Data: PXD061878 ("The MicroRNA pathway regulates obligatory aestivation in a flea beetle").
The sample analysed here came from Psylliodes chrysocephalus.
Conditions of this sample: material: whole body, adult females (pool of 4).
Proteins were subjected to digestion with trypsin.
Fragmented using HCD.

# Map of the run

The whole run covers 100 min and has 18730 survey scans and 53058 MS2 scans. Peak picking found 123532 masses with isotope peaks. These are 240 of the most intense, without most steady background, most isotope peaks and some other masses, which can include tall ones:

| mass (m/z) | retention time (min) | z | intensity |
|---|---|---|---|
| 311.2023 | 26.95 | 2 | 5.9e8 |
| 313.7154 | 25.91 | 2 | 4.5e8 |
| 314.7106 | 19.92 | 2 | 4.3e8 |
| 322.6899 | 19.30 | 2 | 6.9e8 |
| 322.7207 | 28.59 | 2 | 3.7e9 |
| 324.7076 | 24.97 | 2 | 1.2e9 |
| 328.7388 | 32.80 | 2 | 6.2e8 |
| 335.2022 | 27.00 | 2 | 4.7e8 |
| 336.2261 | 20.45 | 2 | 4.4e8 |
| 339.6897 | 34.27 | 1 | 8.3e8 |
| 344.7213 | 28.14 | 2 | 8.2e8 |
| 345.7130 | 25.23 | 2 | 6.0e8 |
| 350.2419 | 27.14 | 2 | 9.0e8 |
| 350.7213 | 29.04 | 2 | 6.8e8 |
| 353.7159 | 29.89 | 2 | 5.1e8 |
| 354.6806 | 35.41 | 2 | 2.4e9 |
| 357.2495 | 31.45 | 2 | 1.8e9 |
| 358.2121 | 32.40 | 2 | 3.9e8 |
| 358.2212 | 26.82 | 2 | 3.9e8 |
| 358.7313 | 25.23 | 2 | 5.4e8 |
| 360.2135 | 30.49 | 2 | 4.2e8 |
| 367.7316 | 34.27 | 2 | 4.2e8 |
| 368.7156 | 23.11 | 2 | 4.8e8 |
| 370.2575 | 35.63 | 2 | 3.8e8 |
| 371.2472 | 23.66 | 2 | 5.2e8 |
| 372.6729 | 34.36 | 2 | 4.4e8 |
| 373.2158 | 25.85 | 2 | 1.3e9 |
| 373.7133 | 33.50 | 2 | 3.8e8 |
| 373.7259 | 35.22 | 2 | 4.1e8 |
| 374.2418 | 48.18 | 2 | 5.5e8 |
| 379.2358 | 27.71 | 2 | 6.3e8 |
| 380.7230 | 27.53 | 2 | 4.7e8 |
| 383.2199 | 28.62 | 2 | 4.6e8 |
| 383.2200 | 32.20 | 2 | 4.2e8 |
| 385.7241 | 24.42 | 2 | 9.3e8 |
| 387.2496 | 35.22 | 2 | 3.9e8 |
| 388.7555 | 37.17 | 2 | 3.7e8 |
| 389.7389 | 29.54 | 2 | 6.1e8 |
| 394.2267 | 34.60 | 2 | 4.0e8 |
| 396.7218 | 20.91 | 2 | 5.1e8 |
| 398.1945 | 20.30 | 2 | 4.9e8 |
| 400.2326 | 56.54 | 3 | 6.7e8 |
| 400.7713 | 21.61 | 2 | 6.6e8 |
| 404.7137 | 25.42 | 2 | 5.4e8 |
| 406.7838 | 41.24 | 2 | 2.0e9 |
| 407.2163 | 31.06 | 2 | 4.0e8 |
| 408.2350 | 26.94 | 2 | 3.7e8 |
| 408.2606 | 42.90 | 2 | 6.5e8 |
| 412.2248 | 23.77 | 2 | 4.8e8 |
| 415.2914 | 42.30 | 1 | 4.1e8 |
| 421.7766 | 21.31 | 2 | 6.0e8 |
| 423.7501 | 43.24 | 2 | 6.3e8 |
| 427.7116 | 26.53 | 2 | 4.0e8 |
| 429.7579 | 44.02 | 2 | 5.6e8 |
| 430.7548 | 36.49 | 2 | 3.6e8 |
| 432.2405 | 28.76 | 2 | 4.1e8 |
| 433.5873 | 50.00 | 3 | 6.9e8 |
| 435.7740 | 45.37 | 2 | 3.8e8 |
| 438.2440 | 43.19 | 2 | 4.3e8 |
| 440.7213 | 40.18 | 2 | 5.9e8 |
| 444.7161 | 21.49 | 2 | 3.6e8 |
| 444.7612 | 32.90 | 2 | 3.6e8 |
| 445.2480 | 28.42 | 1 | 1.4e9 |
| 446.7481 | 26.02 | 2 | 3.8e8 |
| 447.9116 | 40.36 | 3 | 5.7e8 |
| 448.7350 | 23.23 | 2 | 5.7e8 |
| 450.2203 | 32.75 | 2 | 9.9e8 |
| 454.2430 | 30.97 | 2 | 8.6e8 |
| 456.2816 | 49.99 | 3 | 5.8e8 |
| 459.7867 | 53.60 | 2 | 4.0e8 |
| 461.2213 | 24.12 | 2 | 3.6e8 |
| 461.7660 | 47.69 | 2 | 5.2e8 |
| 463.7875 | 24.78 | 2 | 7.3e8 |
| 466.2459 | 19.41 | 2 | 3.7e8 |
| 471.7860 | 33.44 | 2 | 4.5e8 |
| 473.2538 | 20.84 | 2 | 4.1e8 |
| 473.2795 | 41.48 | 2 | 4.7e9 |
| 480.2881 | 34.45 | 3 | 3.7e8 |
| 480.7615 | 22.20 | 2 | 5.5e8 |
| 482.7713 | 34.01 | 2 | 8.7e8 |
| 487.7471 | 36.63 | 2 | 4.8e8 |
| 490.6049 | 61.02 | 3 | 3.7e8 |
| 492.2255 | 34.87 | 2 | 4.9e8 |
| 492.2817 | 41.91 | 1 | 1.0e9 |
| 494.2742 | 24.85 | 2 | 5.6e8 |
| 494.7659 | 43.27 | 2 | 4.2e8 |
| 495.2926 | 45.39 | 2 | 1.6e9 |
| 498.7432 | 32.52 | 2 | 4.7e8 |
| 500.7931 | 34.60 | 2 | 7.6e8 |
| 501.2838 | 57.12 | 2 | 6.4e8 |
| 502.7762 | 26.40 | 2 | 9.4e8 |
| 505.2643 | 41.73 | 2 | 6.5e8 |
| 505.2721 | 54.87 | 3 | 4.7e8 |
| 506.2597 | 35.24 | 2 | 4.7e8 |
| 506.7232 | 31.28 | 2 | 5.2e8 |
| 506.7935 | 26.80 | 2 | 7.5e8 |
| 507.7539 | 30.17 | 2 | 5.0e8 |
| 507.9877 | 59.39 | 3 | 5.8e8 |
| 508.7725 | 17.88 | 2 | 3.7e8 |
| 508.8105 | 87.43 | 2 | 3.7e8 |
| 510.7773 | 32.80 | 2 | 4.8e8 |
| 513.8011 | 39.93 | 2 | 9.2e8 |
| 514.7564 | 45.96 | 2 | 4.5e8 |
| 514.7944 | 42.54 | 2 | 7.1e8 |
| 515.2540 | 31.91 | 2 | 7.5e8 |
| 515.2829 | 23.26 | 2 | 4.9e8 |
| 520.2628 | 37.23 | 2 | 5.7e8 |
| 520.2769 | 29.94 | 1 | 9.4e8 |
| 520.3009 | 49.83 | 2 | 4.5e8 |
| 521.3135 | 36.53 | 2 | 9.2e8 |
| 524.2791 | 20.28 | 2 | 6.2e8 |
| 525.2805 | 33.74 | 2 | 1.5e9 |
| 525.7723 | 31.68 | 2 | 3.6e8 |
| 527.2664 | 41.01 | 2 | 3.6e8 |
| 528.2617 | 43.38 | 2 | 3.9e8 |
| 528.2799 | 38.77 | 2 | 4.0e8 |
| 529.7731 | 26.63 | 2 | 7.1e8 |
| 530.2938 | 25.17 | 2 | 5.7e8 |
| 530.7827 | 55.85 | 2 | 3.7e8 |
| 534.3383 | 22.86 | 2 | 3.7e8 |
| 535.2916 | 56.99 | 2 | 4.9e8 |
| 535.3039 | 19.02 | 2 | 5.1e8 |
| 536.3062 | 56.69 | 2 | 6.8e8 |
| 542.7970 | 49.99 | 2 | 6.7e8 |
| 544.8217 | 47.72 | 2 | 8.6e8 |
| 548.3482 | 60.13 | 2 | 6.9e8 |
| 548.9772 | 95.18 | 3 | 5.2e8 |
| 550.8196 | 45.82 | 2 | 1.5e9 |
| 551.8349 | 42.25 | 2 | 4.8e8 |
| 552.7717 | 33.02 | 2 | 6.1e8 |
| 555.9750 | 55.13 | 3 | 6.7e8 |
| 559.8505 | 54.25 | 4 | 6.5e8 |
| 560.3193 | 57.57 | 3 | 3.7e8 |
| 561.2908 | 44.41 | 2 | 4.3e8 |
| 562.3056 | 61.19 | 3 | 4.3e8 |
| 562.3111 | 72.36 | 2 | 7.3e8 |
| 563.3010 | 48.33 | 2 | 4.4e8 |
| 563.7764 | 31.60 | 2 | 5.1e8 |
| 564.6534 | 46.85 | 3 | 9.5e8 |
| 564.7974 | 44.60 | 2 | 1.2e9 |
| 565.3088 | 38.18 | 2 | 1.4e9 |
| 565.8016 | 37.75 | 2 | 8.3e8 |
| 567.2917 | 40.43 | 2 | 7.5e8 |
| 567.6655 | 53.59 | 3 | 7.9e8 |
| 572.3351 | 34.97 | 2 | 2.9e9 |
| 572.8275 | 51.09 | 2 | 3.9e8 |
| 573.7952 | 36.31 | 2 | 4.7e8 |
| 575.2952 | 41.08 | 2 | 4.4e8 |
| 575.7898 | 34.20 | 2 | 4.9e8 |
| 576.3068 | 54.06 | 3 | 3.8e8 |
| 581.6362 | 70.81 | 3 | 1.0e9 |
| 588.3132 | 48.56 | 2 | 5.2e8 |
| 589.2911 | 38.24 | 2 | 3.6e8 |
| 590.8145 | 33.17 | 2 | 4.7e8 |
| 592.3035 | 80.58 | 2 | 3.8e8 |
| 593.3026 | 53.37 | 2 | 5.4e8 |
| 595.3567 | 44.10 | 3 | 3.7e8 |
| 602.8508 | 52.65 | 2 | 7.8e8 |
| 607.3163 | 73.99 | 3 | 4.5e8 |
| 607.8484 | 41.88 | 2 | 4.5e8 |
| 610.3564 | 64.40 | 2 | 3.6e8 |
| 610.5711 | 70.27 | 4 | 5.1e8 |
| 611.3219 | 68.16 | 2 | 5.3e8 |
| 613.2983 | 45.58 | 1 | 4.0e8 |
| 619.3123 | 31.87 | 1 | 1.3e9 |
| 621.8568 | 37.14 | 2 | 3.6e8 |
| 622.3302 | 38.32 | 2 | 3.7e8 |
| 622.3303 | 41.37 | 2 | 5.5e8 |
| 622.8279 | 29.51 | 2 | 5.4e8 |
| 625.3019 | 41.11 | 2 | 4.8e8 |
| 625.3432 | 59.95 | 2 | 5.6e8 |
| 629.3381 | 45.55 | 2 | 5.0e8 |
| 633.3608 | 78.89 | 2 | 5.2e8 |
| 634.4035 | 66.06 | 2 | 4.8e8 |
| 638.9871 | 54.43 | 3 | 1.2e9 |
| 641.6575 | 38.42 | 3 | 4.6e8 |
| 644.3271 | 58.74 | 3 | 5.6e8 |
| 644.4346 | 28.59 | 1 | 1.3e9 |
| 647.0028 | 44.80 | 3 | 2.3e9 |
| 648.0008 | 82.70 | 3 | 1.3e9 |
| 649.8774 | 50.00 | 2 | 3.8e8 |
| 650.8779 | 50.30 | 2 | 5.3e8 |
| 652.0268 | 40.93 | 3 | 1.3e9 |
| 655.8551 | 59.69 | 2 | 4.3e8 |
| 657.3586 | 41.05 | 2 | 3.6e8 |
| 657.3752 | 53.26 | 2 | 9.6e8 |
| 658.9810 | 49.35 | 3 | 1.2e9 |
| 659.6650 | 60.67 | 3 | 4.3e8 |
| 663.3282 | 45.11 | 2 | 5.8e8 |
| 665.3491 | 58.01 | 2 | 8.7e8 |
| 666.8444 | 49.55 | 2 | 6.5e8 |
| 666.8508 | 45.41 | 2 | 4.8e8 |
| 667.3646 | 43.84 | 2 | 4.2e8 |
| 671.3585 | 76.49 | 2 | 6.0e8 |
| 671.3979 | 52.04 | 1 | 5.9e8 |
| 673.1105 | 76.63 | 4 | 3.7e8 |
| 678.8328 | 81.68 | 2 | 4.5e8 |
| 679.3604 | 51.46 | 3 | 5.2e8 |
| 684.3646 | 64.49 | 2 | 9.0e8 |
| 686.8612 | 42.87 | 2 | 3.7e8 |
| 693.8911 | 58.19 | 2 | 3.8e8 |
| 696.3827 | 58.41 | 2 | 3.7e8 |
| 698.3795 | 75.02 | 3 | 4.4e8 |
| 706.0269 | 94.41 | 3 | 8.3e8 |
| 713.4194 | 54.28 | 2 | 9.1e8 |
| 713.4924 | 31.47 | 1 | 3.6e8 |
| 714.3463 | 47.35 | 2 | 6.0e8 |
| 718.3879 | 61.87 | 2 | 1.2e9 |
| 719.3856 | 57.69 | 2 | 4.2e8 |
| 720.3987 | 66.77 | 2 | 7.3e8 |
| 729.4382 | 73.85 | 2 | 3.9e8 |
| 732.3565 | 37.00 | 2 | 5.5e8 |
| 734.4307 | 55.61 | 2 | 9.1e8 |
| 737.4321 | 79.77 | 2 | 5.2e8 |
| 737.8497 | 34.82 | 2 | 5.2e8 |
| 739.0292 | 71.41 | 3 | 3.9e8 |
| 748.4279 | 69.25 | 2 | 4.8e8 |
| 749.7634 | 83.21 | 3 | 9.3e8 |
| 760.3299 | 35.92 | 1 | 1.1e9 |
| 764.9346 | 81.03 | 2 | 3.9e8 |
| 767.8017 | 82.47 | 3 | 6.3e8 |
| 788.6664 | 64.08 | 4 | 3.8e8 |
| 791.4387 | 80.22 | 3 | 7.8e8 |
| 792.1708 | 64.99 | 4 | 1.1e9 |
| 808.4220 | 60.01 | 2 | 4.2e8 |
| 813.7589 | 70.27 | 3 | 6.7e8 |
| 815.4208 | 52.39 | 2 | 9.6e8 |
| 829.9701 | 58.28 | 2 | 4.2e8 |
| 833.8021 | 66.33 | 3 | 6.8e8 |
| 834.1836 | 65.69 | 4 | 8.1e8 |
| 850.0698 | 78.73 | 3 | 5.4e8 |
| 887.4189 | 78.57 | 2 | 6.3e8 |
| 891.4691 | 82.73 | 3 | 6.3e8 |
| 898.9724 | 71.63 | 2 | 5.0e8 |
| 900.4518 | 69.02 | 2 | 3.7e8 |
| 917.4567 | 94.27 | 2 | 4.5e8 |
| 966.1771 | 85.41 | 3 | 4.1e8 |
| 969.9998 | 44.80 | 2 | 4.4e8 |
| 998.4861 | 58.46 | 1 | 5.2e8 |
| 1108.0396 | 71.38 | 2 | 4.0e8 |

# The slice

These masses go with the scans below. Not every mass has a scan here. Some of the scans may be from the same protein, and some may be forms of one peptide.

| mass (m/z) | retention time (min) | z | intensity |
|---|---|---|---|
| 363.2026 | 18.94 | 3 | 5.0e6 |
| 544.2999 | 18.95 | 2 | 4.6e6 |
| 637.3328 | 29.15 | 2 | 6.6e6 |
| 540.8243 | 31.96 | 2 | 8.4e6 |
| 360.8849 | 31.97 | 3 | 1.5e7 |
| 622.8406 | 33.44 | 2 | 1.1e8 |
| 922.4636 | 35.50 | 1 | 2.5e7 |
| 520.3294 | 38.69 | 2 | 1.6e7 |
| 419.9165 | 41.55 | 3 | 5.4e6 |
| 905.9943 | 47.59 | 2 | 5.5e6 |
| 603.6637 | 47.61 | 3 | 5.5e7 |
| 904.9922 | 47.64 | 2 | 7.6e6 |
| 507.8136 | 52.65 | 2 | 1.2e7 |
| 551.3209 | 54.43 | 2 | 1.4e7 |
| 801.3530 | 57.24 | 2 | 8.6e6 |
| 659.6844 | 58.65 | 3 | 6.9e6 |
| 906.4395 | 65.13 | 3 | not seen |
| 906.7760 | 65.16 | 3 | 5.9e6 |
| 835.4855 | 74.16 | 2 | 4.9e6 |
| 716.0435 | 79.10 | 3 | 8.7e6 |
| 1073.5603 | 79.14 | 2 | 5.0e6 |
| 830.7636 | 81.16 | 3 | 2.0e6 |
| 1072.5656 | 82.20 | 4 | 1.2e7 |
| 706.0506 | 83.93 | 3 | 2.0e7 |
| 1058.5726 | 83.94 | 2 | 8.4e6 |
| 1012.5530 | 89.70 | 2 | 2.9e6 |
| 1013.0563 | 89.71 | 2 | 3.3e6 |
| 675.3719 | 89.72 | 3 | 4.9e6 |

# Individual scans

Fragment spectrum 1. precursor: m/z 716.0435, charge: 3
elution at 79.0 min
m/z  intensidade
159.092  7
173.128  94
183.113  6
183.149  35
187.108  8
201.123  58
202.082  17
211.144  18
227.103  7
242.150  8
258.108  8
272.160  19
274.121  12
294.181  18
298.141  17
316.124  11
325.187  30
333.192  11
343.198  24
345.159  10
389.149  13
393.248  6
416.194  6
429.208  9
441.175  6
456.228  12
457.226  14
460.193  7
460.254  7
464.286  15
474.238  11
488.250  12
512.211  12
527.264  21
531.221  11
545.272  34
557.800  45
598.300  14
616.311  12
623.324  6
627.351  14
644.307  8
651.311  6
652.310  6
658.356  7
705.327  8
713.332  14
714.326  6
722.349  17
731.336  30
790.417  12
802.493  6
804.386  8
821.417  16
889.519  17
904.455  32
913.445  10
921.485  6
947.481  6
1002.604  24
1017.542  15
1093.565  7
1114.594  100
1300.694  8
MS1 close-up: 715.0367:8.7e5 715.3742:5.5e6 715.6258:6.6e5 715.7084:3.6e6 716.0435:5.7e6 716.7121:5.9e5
Ions assigned:
a2	173.128
b2-H2O	183.113
int PL-CO	183.149
int SV	187.108
b2	201.123
int PL	211.144
int VAA	242.150
int AAD	258.108
b3	272.160
int AAM	274.121
y2	294.181
b4-H2O	325.187
b4	343.198
int AAMA	345.159
int MAAD	389.149
y3	393.248
int NYY	441.175
b5-H2O	456.228
y4	464.286
b5	474.238
int PLNY	488.250
int NYYA	512.211
b6-H2O	527.264
b6	545.272
y9++	557.800
b7-H2O	598.300
b7	616.311
y5	627.351
int PLNYY	651.311
int PLNYY isotope	652.310
b8-H2O	713.332
int PLNYYA	722.349
b8	731.336
y6	790.417
y7	904.455
b10-H2O	913.445
y8	1017.542
y9	1114.594
y11	1300.694
Best candidate: TVAAMAADISVPLNYYAVFK picked at isotope +2 (confidence 99%)
Source protein: 2-hydroxyacyl-CoA lyase (PSYICH_LOCUS10580, A0A9P0D4C9)

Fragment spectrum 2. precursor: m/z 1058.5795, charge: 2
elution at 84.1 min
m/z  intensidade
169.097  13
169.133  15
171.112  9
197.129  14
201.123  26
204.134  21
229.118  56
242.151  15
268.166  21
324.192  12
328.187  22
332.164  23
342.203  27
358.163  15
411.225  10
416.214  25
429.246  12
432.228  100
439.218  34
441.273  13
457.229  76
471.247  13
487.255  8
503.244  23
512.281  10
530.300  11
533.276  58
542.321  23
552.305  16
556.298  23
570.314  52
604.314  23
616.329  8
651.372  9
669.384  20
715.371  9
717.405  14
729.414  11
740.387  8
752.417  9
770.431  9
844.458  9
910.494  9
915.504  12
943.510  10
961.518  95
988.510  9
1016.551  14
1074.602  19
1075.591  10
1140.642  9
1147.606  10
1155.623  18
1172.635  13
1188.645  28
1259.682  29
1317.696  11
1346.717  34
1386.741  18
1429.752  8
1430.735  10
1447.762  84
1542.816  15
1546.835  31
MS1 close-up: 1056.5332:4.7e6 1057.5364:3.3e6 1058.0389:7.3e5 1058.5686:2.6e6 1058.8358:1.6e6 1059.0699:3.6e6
Ions assigned:
a2	201.123
y2	204.134
b2	229.118
b3-H2O	324.192
int VID	328.187
b3	342.203
int PFLA	429.246
y4	432.228
b4-H2O	439.218
int VIDL	441.273
b4	457.229
int PFLAT	530.300
y5	533.276
a5	542.321
b5-H2O	552.305
b5	570.314
y6	604.314
b6-H2O	651.372
b6	669.384
b7-H2O	752.417
b7	770.431
b9-H2O	910.494
y9-H2O	943.510
y9	961.518
y10	1074.602
b11	1155.623
y11	1188.645
y12	1259.682
y13	1346.717
y14-H2O	1429.752
y14-NH3	1430.735
y14	1447.762
y15	1546.835
Best candidate: EVIDLVTSANLPFLATPMGK (confidence 90%)
Source protein: 2-hydroxyacyl-CoA lyase (PSYICH_LOCUS10580, A0A9P0D4C9)

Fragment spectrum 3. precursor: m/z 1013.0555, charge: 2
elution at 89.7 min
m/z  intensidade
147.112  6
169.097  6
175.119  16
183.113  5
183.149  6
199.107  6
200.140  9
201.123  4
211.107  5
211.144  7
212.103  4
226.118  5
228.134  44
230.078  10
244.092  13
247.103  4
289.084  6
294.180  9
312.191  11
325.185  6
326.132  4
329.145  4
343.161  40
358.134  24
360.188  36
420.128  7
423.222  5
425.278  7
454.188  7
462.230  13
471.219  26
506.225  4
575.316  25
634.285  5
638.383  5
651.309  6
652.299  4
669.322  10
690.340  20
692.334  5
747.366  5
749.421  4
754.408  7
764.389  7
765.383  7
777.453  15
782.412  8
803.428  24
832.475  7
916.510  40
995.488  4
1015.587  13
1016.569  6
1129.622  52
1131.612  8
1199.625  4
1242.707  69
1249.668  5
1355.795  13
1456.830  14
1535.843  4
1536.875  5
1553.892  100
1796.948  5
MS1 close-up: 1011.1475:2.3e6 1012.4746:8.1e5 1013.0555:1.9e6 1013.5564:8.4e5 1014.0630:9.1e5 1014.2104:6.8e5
Ions assigned:
y1	175.119
int PT	199.107
a2	200.140
b2-NH3	211.107
int QP	226.118
b2	228.134
int ND	230.078
int DQ	244.092
int PTI-H2O	294.180
int PTI	312.191
b3-NH3	326.132
b3	343.161
int NDQ	358.134
int PTII	425.278
b4-NH3	454.188
y4	462.230
b4	471.219
y5	575.316
int PTIINV	638.383
b6-H2O	651.309
b6-NH3	652.299
b6	669.322
y6	690.340
a7	754.408
b7-H2O	764.389
b7-NH3	765.383
y14++	777.453
b7	782.412
y7	803.428
y15-H2O++	832.475
y8	916.510
y9	1015.587
y10	1129.622
y11	1242.707
y12	1355.795
y13	1456.830
y14-NH3	1536.875
y14	1553.892
Best candidate: INDQPTIINVIIDLTADR picked at isotope +1 (confidence 99%)
Source protein: 2-hydroxyacyl-CoA lyase (PSYICH_LOCUS10580, A0A9P0D4C9)

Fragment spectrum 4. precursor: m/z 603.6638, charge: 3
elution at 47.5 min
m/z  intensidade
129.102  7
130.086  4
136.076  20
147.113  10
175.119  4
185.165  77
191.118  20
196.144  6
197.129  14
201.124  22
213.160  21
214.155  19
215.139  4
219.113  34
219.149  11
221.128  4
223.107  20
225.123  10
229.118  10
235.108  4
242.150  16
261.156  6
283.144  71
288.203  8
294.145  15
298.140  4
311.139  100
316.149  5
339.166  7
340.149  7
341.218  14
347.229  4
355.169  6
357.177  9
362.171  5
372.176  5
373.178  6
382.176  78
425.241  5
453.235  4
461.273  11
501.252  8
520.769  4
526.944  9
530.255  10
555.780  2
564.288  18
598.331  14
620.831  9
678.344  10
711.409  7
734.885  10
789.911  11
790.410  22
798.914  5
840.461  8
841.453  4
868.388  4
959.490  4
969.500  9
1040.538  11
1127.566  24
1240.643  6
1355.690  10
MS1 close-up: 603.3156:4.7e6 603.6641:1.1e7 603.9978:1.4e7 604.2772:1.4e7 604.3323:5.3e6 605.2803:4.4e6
Ions assigned:
y1-H2O	129.102
y1-NH3	130.086
y1	147.113
a2	185.165
b2	213.160
int DIS-H2O	298.140
int DIS	316.149
b3	341.218
y3	347.229
int QID	357.177
int EEL	372.176
y4	461.273
y9++	520.769
y10-NH3++	555.780
y10++	564.288
y5	598.331
y11++	620.831
y12++	678.344
y6	711.409
y13++	734.885
y14-H2O++	789.911
y14++	798.914
y7	840.461
y8	969.500
y9	1040.538
y10	1127.566
y11	1240.643
y12	1355.690
Best candidate: VIQIDISAEELHNSIK (confidence 99%)
Source protein: 2-hydroxyacyl-CoA lyase (PSYICH_LOCUS10580, A0A9P0D4C9)

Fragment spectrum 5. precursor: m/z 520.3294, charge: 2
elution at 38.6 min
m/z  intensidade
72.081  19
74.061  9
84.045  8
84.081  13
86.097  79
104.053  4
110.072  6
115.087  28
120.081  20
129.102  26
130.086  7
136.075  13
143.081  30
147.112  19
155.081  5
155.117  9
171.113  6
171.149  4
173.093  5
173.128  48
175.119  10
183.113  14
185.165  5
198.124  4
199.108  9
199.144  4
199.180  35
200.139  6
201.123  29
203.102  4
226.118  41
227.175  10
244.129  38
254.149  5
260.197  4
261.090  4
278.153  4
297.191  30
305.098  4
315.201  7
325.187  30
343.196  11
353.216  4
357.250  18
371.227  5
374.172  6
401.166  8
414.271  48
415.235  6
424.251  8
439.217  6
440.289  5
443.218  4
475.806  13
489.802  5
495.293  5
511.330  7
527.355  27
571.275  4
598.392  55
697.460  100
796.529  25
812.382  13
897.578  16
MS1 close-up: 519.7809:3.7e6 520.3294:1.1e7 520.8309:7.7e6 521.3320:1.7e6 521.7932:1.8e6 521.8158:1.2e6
Ions assigned:
immonium V	72.081
immonium T	74.061
immonium K-NH3	84.081
immonium L/I	86.097
a2	115.087
y1-H2O	129.102
y1-NH3	130.086
b2	143.081
y1	147.112
int GP	155.081
int VA	171.113
int VV-CO	171.149
int AT	173.093
int TV-CO	173.128
int TV-H2O	183.113
int VV	199.144
int TV	201.123
b3-H2O	226.118
b3	244.129
y2	260.197
a4	315.201
b4-H2O	325.187
b4	343.196
y3	357.250
int ATVV	371.227
y4	414.271
b5-H2O	424.251
y9-H2O++	440.289
y10-H2O++	475.806
b6-H2O	495.293
y5	527.355
y6	598.392
y7	697.460
y8	796.529
y9	897.578
Best candidate: AATVVAIGPLK (confidence 99%)
Source protein: Cyclic nucleotide-binding domain-containing protein (PSYICH_LOCUS13090, A0A9P0D6M5)

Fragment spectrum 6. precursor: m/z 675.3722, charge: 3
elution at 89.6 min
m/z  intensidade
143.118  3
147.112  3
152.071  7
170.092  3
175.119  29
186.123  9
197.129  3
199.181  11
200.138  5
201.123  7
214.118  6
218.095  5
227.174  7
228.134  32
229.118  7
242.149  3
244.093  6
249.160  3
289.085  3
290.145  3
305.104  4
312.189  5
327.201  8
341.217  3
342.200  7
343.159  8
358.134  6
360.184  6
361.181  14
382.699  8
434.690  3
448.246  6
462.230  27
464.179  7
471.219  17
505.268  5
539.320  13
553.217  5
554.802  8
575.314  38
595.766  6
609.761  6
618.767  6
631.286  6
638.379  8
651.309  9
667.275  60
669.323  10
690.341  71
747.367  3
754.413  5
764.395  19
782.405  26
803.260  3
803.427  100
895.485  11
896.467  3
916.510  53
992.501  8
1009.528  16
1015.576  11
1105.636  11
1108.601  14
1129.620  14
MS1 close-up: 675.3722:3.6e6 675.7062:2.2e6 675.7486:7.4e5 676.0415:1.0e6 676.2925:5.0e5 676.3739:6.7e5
Ions assigned:
y1	175.119
int NV-CO	186.123
int II-CO	199.181
a2	200.138
int ID-CO	201.123
int NV	214.118
int II	227.174
b2	228.134
int ID	229.118
int DQ	244.093
y2	290.145
int PTI	312.189
int INV	327.201
int IIN	341.217
int IID	342.200
b3	343.159
int NDQ	358.134
y3	361.181
y4	462.230
b4	471.219
int PTIIN	539.320
y5	575.314
b6-H2O	651.309
b6	669.323
y6	690.341
a7	754.413
b7-H2O	764.395
b7	782.405
y7	803.427
b8	895.485
y8	916.510
b9-NH3	992.501
b9	1009.528
y9	1015.576
b10	1108.601
y10	1129.620
Best candidate: INDQPTIINVIIDLTADR (confidence 99%)
Source protein: 2-hydroxyacyl-CoA lyase (PSYICH_LOCUS10580, A0A9P0D4C9)

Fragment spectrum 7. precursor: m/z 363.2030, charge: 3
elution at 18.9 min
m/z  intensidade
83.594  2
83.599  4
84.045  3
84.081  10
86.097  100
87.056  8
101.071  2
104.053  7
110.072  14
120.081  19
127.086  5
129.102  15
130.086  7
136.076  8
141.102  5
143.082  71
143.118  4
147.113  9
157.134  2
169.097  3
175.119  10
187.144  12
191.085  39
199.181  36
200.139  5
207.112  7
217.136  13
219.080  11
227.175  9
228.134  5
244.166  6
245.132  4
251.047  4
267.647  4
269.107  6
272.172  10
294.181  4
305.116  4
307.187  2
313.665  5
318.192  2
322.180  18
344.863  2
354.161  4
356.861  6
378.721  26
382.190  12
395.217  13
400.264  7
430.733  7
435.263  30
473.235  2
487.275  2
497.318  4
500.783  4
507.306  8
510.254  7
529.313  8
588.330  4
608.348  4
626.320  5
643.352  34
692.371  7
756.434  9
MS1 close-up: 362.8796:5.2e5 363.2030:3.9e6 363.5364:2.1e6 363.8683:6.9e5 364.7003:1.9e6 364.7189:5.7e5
Ions assigned:
immonium E-H2O	84.045
immonium K-NH3	84.081
immonium L/I	86.097
immonium N	87.056
immonium M	104.053
y1	175.119
a2	191.085
int LL-CO	199.181
int LN-CO	200.139
int ML-CO	217.136
b2	219.080
int LL	227.175
int LN	228.134
int ML	245.132
y2	272.172
y5-NH3++	313.665
y5++	322.180
y6++	378.721
y3	400.264
y7++	435.263
y8++	500.783
y4	529.313
y5-NH3	626.320
y5	643.352
y6	756.434
Best candidate: SMLLNEKPR (confidence 99%)
Source protein: 2-hydroxyacyl-CoA lyase (PSYICH_LOCUS10580, A0A9P0D4C9)

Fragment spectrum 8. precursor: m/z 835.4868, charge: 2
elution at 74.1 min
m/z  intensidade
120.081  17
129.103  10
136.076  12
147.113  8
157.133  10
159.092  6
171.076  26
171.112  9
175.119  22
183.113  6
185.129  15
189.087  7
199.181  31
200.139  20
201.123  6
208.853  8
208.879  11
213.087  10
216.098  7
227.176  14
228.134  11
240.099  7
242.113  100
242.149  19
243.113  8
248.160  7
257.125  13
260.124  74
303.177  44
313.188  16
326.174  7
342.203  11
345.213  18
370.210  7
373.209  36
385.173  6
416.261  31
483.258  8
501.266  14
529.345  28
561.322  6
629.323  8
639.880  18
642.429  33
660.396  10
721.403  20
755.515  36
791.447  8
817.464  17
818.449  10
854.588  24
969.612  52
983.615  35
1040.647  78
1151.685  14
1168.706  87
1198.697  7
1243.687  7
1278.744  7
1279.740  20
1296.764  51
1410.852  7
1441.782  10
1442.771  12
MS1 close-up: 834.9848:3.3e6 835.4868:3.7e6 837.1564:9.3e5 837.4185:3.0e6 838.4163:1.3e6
Ions assigned:
int AL-CO	157.133
b2-H2O	171.076
int LG	171.112
y1	175.119
int AL	185.129
b2	189.087
int IL-CO	199.181
int IL	227.176
b3-H2O	242.113
int LQ	242.149
int QQ	257.125
b3	260.124
y3	303.177
int ALQ	313.188
a4	345.213
int LQQ	370.210
b4	373.209
y4	416.261
b5-H2O	483.258
b5	501.266
y5	529.345
b6	629.323
y12-H2O++	639.880
y6	642.429
y7	755.515
y8	854.588
y9	969.612
y10	1040.647
y11-NH3	1151.685
y11	1168.706
y12-H2O	1278.744
y12-NH3	1279.740
y12	1296.764
Best candidate: STALQQADVILLLGAR picked at isotope +1 (confidence 99%)
Source protein: 2-hydroxyacyl-CoA lyase (PSYICH_LOCUS10580, A0A9P0D4C9)

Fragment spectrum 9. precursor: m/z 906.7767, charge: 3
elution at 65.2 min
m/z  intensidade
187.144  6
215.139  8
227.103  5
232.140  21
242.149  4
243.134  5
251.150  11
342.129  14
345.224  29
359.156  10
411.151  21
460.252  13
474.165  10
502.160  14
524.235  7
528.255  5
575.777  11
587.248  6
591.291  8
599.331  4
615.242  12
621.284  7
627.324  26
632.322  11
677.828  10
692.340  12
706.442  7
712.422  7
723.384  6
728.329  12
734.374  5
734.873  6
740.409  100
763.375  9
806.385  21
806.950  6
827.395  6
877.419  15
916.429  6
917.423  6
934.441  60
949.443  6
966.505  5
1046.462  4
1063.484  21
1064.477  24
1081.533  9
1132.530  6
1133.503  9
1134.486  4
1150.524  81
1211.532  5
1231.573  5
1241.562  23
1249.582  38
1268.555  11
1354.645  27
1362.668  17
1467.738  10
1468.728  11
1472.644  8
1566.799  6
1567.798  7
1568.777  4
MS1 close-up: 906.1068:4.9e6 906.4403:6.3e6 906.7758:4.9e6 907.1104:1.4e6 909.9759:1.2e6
Ions assigned:
int PE	227.103
y2	232.140
b2	251.150
int PED	342.129
y3	345.224
y4	460.252
int PEDC[Carbamidomethyl]	502.160
b4	528.255
y5	591.291
a5	599.331
int PEDC[Carbamidomethyl]I	615.242
b10++	621.284
b5	627.324
b11++	677.828
y6	692.340
b6-NH3	723.384
int PEDC[Carbamidomethyl]II	728.329
b12++	734.374
b12++ isotope	734.873
b6	740.409
y7	806.385
y8	877.419
y9-H2O	916.429
y9-NH3	917.423
y9	934.441
b8	966.505
y10-NH3	1046.462
y10	1063.484
b9	1081.533
y11	1150.524
y12-H2O	1231.573
b10	1241.562
y12	1249.582
b11	1354.645
y13	1362.668
b12	1467.738
b13	1566.799
b13 isotope	1567.798
Best candidate: HLYNVLPEDC[Carbamidomethyl]IIVSEGANTMDIGR picked at isotope +2 (confidence 99%)
Source protein: 2-hydroxyacyl-CoA lyase (PSYICH_LOCUS10580, A0A9P0D4C9)

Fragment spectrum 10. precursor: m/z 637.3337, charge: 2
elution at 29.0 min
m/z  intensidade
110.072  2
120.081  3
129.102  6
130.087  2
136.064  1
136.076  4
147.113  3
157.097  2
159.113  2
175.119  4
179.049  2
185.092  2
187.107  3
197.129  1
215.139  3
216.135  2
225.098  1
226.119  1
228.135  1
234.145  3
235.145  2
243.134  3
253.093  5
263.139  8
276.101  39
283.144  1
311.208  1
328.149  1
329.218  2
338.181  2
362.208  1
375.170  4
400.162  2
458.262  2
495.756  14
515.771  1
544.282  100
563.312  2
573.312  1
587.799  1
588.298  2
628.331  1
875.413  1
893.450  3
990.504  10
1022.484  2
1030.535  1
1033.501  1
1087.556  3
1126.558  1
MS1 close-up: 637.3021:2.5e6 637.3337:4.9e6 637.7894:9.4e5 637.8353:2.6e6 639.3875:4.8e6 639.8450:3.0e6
Ions assigned:
int SP-CO	157.097
a2	159.113
y1	175.119
int SP	185.092
b2	187.107
int LT-H2O	197.129
int LT	215.139
int C[Carbamidomethyl]LT	375.170
y9++	495.756
y10++	544.282
y5	563.312
y11++	587.799
y11++ isotope	588.298
precursor-H2O++	628.331
y8	893.450
y9	990.504
y10	1087.556
Best candidate: VSPPGC[Carbamidomethyl]LTSVTR (confidence 99%)
Source protein: 2-hydroxyacyl-CoA lyase (PSYICH_LOCUS10580, A0A9P0D4C9)

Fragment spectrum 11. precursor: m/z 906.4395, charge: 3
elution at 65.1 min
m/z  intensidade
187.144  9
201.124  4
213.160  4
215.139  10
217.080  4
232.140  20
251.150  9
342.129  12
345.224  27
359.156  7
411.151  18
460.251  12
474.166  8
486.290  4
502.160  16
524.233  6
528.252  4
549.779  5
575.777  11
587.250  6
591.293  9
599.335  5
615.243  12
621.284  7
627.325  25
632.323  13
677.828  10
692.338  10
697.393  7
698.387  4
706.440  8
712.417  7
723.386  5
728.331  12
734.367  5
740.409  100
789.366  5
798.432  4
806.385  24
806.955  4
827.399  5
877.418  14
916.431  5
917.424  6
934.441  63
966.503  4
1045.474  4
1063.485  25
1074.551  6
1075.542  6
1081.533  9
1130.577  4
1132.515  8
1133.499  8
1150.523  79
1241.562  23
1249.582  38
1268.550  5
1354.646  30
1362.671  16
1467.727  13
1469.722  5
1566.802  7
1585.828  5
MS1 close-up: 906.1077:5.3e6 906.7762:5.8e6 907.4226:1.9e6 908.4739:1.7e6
Ions assigned:
int VL	213.160
int SE	217.080
y2	232.140
b2	251.150
int PED	342.129
y3	345.224
y4	460.251
int PEDC[Carbamidomethyl]	502.160
b4	528.252
y5	591.293
int PEDC[Carbamidomethyl]I	615.243
b10++	621.284
b5	627.325
b11++	677.828
y6	692.338
a6	712.417
b6-NH3	723.386
int PEDC[Carbamidomethyl]II	728.331
b12++	734.367
b6	740.409
y7	806.385
y8	877.418
y9-H2O	916.431
y9-NH3	917.424
y9	934.441
b8	966.503
y10-H2O	1045.474
y10	1063.485
b9	1081.533
y11-H2O	1132.515
y11-NH3	1133.499
y11	1150.523
b10	1241.562
y12	1249.582
b11	1354.646
y13	1362.671
b12	1467.727
b13	1566.802
Best candidate: HLYNVLPEDC[Carbamidomethyl]IIVSEGANTMDIGR picked at isotope +1 (confidence 99%)
Source protein: 2-hydroxyacyl-CoA lyase (PSYICH_LOCUS10580, A0A9P0D4C9)

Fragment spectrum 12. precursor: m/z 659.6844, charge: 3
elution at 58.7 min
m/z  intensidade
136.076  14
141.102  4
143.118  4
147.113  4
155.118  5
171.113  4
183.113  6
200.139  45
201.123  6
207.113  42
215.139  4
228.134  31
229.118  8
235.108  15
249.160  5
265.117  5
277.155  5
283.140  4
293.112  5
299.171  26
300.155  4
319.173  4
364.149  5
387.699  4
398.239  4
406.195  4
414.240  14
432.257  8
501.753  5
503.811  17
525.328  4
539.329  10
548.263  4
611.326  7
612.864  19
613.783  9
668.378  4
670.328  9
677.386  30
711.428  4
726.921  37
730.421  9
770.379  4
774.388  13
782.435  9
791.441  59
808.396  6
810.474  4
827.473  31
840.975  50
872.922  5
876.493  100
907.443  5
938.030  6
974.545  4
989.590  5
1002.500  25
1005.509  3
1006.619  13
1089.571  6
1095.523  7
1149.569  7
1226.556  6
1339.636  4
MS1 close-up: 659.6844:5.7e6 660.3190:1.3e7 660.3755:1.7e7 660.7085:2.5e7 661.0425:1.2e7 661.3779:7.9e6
Ions assigned:
immonium Y	136.076
y3	319.173
b8++	387.699
y8++	414.240
y4	432.257
b10++	501.753
b7	611.326
y7	730.421
b8	774.388
y8	827.473
y9	974.545
b10	1002.500
y10	1089.571
b11	1149.569
Best candidate: TGRPGAAYLDFPANILSGR picked at isotope +1 (confidence 90%)
Source protein: 2-hydroxyacyl-CoA lyase (PSYICH_LOCUS10580, A0A9P0D4C9)

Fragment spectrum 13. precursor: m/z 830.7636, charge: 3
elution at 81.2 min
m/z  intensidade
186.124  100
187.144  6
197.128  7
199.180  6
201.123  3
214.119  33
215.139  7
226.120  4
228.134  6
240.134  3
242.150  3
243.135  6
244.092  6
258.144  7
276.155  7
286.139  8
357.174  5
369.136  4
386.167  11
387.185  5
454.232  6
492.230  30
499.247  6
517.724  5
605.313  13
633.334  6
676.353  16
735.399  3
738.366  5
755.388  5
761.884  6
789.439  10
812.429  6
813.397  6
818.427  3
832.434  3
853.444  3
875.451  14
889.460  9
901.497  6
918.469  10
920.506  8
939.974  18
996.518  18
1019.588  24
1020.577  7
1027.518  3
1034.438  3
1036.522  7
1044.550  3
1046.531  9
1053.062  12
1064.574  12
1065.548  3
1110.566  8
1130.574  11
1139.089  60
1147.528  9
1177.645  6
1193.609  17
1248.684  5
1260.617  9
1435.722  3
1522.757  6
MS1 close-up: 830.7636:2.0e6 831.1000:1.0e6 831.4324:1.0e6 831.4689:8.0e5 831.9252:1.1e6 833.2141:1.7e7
Ions assigned:
a2	186.124
int LS	201.123
b2	214.119
int LE-CO	215.139
int NL	228.134
int LE	243.135
int EN	244.092
y2-H2O	258.144
y2	276.155
int GDI	286.139
int LEN	357.174
b4-NH3	369.136
b4	386.167
y3-H2O	387.185
y4	492.230
b5	499.247
y5	605.313
y6	676.353
y13++	761.884
y7	789.439
y14++	818.427
y15++	875.451
y8	918.469
y16++	939.974
y17++	996.518
y18-NH3++	1044.550
y9	1046.531
y18++	1053.062
y19++	1110.566
y20-NH3++	1130.574
y20++	1139.089
y10	1193.609
y12	1435.722
y13	1522.757
Best candidate: NVGDILENLSNKFQELAISEEK (confidence 99%)
Source protein: Uncharacterized protein (PSYICH_LOCUS12297, A0A9P0D835)

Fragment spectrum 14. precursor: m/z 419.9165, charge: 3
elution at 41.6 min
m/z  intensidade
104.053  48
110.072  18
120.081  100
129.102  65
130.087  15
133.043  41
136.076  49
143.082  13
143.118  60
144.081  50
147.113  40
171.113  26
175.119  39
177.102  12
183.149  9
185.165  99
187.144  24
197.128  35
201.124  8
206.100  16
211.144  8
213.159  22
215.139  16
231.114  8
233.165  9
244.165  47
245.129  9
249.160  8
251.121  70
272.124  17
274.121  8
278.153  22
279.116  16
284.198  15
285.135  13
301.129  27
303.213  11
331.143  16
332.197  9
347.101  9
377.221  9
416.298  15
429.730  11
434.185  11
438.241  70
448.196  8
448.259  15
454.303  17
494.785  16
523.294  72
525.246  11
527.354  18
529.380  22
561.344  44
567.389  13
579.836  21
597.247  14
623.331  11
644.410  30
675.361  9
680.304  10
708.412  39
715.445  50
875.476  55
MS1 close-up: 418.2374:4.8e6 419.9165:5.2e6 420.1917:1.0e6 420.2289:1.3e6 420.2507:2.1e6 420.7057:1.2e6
Ions assigned:
immonium C(cam)	133.043
y1	175.119
a2	185.165
b2	213.159
int LGL	284.198
y2	303.213
int GLC[Carbamidomethyl]	331.143
int C[Carbamidomethyl]AD	347.101
y3	416.298
y7-NH3++	429.730
y7++	438.241
y8++	494.785
y9++	523.294
y4	529.380
y10++	579.836
y5	644.410
y6	715.445
y7	875.476
Best candidate: VLGLC[Carbamidomethyl]ADILKR (confidence 99%)
Source protein: Cyclic nucleotide-binding domain-containing protein (PSYICH_LOCUS13090, A0A9P0D6M5)
Another precursor seems to contribute: MFLAVMK [z=2] - y1 147.113, y2 278.153, b2 279.116, y3 377.221, y4 448.259, y5 561.344, y6 708.412

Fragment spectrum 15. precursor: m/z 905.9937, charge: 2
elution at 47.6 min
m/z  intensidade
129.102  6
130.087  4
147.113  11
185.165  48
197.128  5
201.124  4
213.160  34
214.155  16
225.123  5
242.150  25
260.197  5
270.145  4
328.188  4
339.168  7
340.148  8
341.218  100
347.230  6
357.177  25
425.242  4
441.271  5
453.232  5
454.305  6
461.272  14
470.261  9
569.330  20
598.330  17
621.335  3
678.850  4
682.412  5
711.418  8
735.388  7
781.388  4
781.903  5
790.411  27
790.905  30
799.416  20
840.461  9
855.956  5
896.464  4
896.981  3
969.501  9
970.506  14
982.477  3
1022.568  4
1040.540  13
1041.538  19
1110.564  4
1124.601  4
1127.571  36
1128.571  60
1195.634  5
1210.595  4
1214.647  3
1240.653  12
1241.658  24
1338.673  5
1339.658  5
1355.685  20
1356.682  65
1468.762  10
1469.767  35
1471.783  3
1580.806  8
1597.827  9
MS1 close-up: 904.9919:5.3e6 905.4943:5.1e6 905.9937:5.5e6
Ions assigned:
y1-H2O	129.102
y1-NH3	130.087
y1	147.113
a2	185.165
int IS	201.124
b2	213.160
int IQ-CO	214.155
int IQ	242.150
y2	260.197
b3	341.218
y3	347.230
int QID	357.177
b4	454.305
y4	461.272
int IQID	470.261
b5	569.330
y5	598.330
b6	682.412
y6	711.418
y14-NH3++	790.411
y7	840.461
y8	969.501
y8 isotope	970.506
y9	1040.540
y9 isotope	1041.538
y10	1127.571
y10 isotope	1128.571
y11	1240.653
y11 isotope	1241.658
y12	1355.685
y12 isotope	1356.682
y13	1468.762
y13 isotope	1469.767
Best candidate: VIQIDISAEELHNSIK picked at isotope +2 (confidence 99%)
Source protein: 2-hydroxyacyl-CoA lyase (PSYICH_LOCUS10580, A0A9P0D4C9)

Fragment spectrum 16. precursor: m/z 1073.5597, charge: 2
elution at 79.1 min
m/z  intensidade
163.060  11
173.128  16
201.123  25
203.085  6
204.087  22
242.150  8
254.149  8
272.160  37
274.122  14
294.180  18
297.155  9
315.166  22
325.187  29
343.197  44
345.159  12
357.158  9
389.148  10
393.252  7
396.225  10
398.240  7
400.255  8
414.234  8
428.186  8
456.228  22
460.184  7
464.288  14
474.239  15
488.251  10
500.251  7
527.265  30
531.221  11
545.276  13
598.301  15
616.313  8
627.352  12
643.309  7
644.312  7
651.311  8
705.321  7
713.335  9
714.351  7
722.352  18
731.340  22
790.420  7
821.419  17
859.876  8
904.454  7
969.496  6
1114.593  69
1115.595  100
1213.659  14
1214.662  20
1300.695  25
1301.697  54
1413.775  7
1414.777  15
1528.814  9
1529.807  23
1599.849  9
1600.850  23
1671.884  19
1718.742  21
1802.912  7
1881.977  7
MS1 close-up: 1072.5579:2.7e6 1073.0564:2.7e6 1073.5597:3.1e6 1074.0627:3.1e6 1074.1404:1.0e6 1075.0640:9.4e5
Ions assigned:
a2	173.128
b2	201.123
int AM	203.085
int VAA	242.150
b3-H2O	254.149
b3	272.160
int AAM	274.122
y2	294.180
b4-H2O	325.187
b4	343.197
int AAMA	345.159
int MAAD	389.148
y3	393.252
b5-H2O	456.228
y4	464.288
b5	474.239
int PLNY	488.251
b6-H2O	527.265
b6	545.276
b7-H2O	598.301
b7	616.313
y5	627.352
int PLNYY	651.311
b8-H2O	713.335
int PLNYYA	722.352
b8	731.340
y6	790.420
y7	904.454
y9	1114.593
y9 isotope	1115.595
y10	1213.659
y10 isotope	1214.662
y11	1300.695
y11 isotope	1301.697
y12	1413.775
y12 isotope	1414.777
y13	1528.814
y13 isotope	1529.807
y14	1599.849
y14 isotope	1600.850
Best candidate: TVAAMAADISVPLNYYAVFK picked at isotope +2 (confidence 99%)
Source protein: 2-hydroxyacyl-CoA lyase (PSYICH_LOCUS10580, A0A9P0D4C9)

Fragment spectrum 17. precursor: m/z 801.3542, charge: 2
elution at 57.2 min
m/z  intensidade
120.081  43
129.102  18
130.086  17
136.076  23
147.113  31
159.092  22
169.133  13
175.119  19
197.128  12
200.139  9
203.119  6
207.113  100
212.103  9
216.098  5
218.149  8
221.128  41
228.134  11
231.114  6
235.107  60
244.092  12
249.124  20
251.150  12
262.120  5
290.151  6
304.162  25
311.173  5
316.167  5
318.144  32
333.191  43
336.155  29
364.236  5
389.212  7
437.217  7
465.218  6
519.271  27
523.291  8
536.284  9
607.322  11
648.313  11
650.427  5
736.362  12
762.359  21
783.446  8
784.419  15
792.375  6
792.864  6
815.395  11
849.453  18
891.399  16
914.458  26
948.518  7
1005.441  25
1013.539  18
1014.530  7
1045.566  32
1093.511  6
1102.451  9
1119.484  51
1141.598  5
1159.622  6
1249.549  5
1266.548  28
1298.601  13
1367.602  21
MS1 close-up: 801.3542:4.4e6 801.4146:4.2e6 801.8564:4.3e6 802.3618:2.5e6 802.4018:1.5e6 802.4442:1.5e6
Ions assigned:
immonium F	120.081
y1-H2O	129.102
y1-NH3	130.086
y1	147.113
immonium W	159.092
a2	207.113
int NE-CO	216.098
int FT-CO	221.128
int FT-H2O	231.114
b2	235.107
int NE	244.092
int FT	249.124
int FN	262.120
y2-NH3	316.167
b3-H2O	318.144
y2	333.191
b3	336.155
y3	519.271
y4	648.313
y5	762.359
y6	891.399
y7	1005.441
y8-NH3	1102.451
y8	1119.484
y9	1266.548
y10	1367.602
Best candidate: SFTFNNENEWWK (confidence 99%)
Source protein: 2-hydroxyacyl-CoA lyase (PSYICH_LOCUS10580, A0A9P0D4C9)

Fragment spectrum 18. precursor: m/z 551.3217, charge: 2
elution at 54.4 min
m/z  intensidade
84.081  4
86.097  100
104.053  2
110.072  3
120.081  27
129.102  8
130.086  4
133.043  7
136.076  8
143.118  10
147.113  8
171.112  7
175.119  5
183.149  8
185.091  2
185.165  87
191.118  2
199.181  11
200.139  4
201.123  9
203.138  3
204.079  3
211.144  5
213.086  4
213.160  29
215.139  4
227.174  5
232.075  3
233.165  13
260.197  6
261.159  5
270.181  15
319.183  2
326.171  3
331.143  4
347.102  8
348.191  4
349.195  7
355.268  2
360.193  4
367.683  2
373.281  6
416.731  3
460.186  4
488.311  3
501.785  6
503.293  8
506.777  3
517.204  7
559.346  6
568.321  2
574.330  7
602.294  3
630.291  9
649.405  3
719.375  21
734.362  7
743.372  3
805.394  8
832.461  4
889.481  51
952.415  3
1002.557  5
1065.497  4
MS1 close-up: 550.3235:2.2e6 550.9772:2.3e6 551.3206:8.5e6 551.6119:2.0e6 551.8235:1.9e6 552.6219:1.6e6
Compared with scan 14, the neutral mass is about 156.10 Da lighter. The peaks in common include scan 14's b2. Shifted by that mass: that scan's y2 to 147.113 (y1 here), y3 to 260.197 (y2 here), y4 to 373.281 (y3 here), y5 to 488.311 (y4 here), y6 to 559.346 (y5 here).
Ions assigned:
immonium K-NH3	84.081
immonium L/I	86.097
y1-H2O	129.102
y1-NH3	130.086
immonium C(cam)	133.043
int LG-CO	143.118
y1	147.113
int LG	171.112
a2	185.165
int IL-CO	199.181
int C[Carbamidomethyl]A-CO	204.079
b2	213.160
int IL	227.174
int C[Carbamidomethyl]A	232.075
y2	260.197
b3	270.181
int GLC[Carbamidomethyl]	331.143
int C[Carbamidomethyl]AD	347.102
y3-H2O	355.268
y6++	360.193
y3	373.281
y7++	416.731
int LC[Carbamidomethyl]AD	460.186
y4	488.311
y9++	501.785
y5	559.346
y6	719.375
y7	832.461
y8	889.481
y9	1002.557
Best candidate: VLGLC[Carbamidomethyl]ADILK (confidence 99%)
Source protein: Cyclic nucleotide-binding domain-containing protein (PSYICH_LOCUS13090, A0A9P0D6M5)

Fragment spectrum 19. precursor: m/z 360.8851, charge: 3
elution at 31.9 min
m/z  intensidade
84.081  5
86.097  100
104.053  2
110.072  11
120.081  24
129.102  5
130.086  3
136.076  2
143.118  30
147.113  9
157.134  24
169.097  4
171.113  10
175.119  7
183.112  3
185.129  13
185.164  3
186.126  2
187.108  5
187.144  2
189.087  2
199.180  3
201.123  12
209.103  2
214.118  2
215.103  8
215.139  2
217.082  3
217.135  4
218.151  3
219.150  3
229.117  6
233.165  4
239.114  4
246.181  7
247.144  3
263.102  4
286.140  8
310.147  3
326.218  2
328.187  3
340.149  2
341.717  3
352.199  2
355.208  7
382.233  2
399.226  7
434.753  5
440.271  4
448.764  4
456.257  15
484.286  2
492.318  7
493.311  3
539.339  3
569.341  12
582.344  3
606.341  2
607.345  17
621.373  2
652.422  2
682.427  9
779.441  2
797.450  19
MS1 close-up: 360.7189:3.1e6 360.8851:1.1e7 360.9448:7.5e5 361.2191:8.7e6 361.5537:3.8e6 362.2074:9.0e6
Ions assigned:
immonium K-NH3	84.081
immonium L/I	86.097
immonium H	110.072
y1-H2O	129.102
y1-NH3	130.086
int AV-CO	143.118
y1	147.113
a2	157.134
int AV	171.113
b2	185.129
int VD-CO	187.108
int LT-CO	187.144
y2-NH3	201.123
int HA	209.103
int VD	215.103
int LT	215.139
y2	218.151
int DL	229.117
int TH	239.114
int AVD	286.140
int VDL	328.187
y6++	341.717
int LTH	352.199
y3	355.208
b4	399.226
y8++	448.764
y4	456.257
y9++	484.286
y5	569.341
y6	682.427
y7-H2O	779.441
y7	797.450
Best candidate: LAVDLLTHAK (confidence 99%)
Source protein: 2-hydroxyacyl-CoA lyase (PSYICH_LOCUS10580, A0A9P0D4C9)

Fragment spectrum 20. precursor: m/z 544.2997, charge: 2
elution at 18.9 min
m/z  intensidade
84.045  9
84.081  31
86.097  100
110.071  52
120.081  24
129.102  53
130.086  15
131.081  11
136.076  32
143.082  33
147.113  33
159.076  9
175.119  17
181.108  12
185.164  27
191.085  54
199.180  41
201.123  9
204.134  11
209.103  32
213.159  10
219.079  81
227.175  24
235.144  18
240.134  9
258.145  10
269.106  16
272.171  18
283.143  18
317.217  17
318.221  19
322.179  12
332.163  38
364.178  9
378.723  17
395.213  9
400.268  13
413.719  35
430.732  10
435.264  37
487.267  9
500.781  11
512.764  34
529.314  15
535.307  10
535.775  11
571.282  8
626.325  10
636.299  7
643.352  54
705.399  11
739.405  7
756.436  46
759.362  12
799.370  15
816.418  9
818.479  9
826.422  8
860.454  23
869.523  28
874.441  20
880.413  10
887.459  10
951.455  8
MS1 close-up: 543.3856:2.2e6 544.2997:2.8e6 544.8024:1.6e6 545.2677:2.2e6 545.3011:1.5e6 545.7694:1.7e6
The same neutral mass as scan 7, at another charge and at about the same time. Recurring here: that scan's y3, y4, y5, y5++, y6, y6++, y7++ and y8++.
Ions assigned:
immonium E-H2O	84.045
immonium K-NH3	84.081
immonium L/I	86.097
y1	175.119
a2	191.085
int LL-CO	199.180
b2	219.079
int LL	227.175
int EK-H2O	240.134
int EK	258.145
y2	272.171
y5++	322.179
b3	332.163
y6++	378.723
y3	400.268
y7++	435.264
y8++	500.781
y4	529.314
y5-NH3	626.325
y5	643.352
y6-NH3	739.405
y6	756.436
b7	816.418
y7	869.523
Best candidate: SMLLNEKPR (confidence 99%)
Source protein: 2-hydroxyacyl-CoA lyase (PSYICH_LOCUS10580, A0A9P0D4C9)

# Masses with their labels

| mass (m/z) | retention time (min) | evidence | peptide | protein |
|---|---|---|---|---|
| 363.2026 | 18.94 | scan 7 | SMLLNEKPR | 2-hydroxyacyl-CoA lyase (A0A9P0D4C9) |
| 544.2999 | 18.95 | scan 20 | SMLLNEKPR | 2-hydroxyacyl-CoA lyase (A0A9P0D4C9) |
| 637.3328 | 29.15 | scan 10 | VSPPGC[Carbamidomethyl]LTSVTR | 2-hydroxyacyl-CoA lyase (A0A9P0D4C9) |
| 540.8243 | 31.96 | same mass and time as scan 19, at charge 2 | LAVDLLTHAK | 2-hydroxyacyl-CoA lyase (A0A9P0D4C9) |
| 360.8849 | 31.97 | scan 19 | LAVDLLTHAK | 2-hydroxyacyl-CoA lyase (A0A9P0D4C9) |
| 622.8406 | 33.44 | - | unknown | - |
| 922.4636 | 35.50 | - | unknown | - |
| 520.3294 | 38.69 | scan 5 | AATVVAIGPLK | Cyclic nucleotide-binding domain-containing protein (A0A9P0D6M5) |
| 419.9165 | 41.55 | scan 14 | VLGLC[Carbamidomethyl]ADILKR | Cyclic nucleotide-binding domain-containing protein (A0A9P0D6M5) |
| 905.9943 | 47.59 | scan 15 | VIQIDISAEELHNSIK picked at isotope +2 | 2-hydroxyacyl-CoA lyase (A0A9P0D4C9) |
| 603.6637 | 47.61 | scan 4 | VIQIDISAEELHNSIK | 2-hydroxyacyl-CoA lyase (A0A9P0D4C9) |
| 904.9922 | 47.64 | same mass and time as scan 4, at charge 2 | VIQIDISAEELHNSIK | 2-hydroxyacyl-CoA lyase (A0A9P0D4C9) |
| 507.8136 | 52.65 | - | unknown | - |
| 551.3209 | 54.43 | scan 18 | VLGLC[Carbamidomethyl]ADILK | Cyclic nucleotide-binding domain-containing protein (A0A9P0D6M5) |
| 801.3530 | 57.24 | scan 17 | SFTFNNENEWWK | 2-hydroxyacyl-CoA lyase (A0A9P0D4C9) |
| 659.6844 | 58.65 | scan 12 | TGRPGAAYLDFPANILSGR picked at isotope +1 | 2-hydroxyacyl-CoA lyase (A0A9P0D4C9) |
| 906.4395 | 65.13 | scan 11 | HLYNVLPEDC[Carbamidomethyl]IIVSEGANTMDIGR picked at isotope +1 | 2-hydroxyacyl-CoA lyase (A0A9P0D4C9) |
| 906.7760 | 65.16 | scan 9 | HLYNVLPEDC[Carbamidomethyl]IIVSEGANTMDIGR picked at isotope +2 | 2-hydroxyacyl-CoA lyase (A0A9P0D4C9) |
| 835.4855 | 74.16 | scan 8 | STALQQADVILLLGAR picked at isotope +1 | 2-hydroxyacyl-CoA lyase (A0A9P0D4C9) |
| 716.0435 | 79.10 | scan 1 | TVAAMAADISVPLNYYAVFK picked at isotope +2 | 2-hydroxyacyl-CoA lyase (A0A9P0D4C9) |
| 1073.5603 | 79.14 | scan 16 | TVAAMAADISVPLNYYAVFK picked at isotope +2 | 2-hydroxyacyl-CoA lyase (A0A9P0D4C9) |
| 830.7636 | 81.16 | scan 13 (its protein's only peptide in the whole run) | NVGDILENLSNKFQELAISEEK | Uncharacterized protein (A0A9P0D835) (rests on one peptide) |
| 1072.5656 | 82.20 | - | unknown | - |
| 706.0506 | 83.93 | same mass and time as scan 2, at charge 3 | EVIDLVTSANLPFLATPMGK | 2-hydroxyacyl-CoA lyase (A0A9P0D4C9) |
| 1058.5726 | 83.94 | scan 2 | EVIDLVTSANLPFLATPMGK | 2-hydroxyacyl-CoA lyase (A0A9P0D4C9) |
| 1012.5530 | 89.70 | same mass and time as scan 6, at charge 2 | INDQPTIINVIIDLTADR | 2-hydroxyacyl-CoA lyase (A0A9P0D4C9) |
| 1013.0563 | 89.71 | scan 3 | INDQPTIINVIIDLTADR picked at isotope +1 | 2-hydroxyacyl-CoA lyase (A0A9P0D4C9) |
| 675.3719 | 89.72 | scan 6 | INDQPTIINVIIDLTADR | 2-hydroxyacyl-CoA lyase (A0A9P0D4C9) |

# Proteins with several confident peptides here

- Scans 1, 2, 3, 4, 6, 7, 8, 9, 10, 11, 12, 15, 16, 17, 19 and 20: 11 peptides of 2-hydroxyacyl-CoA lyase (PSYICH_LOCUS10580, A0A9P0D4C9). These scans cover residues 150-168, 195-204, 222-241, 257-272, 291-306, 330-341, 353-405, 499-510 and 541-558 of its 571 residues.
- Scans 5, 14 and 18: 3 peptides of Cyclic nucleotide-binding domain-containing protein (PSYICH_LOCUS13090, A0A9P0D6M5). These scans cover residues 327-337 and 349-359 of its 372 residues.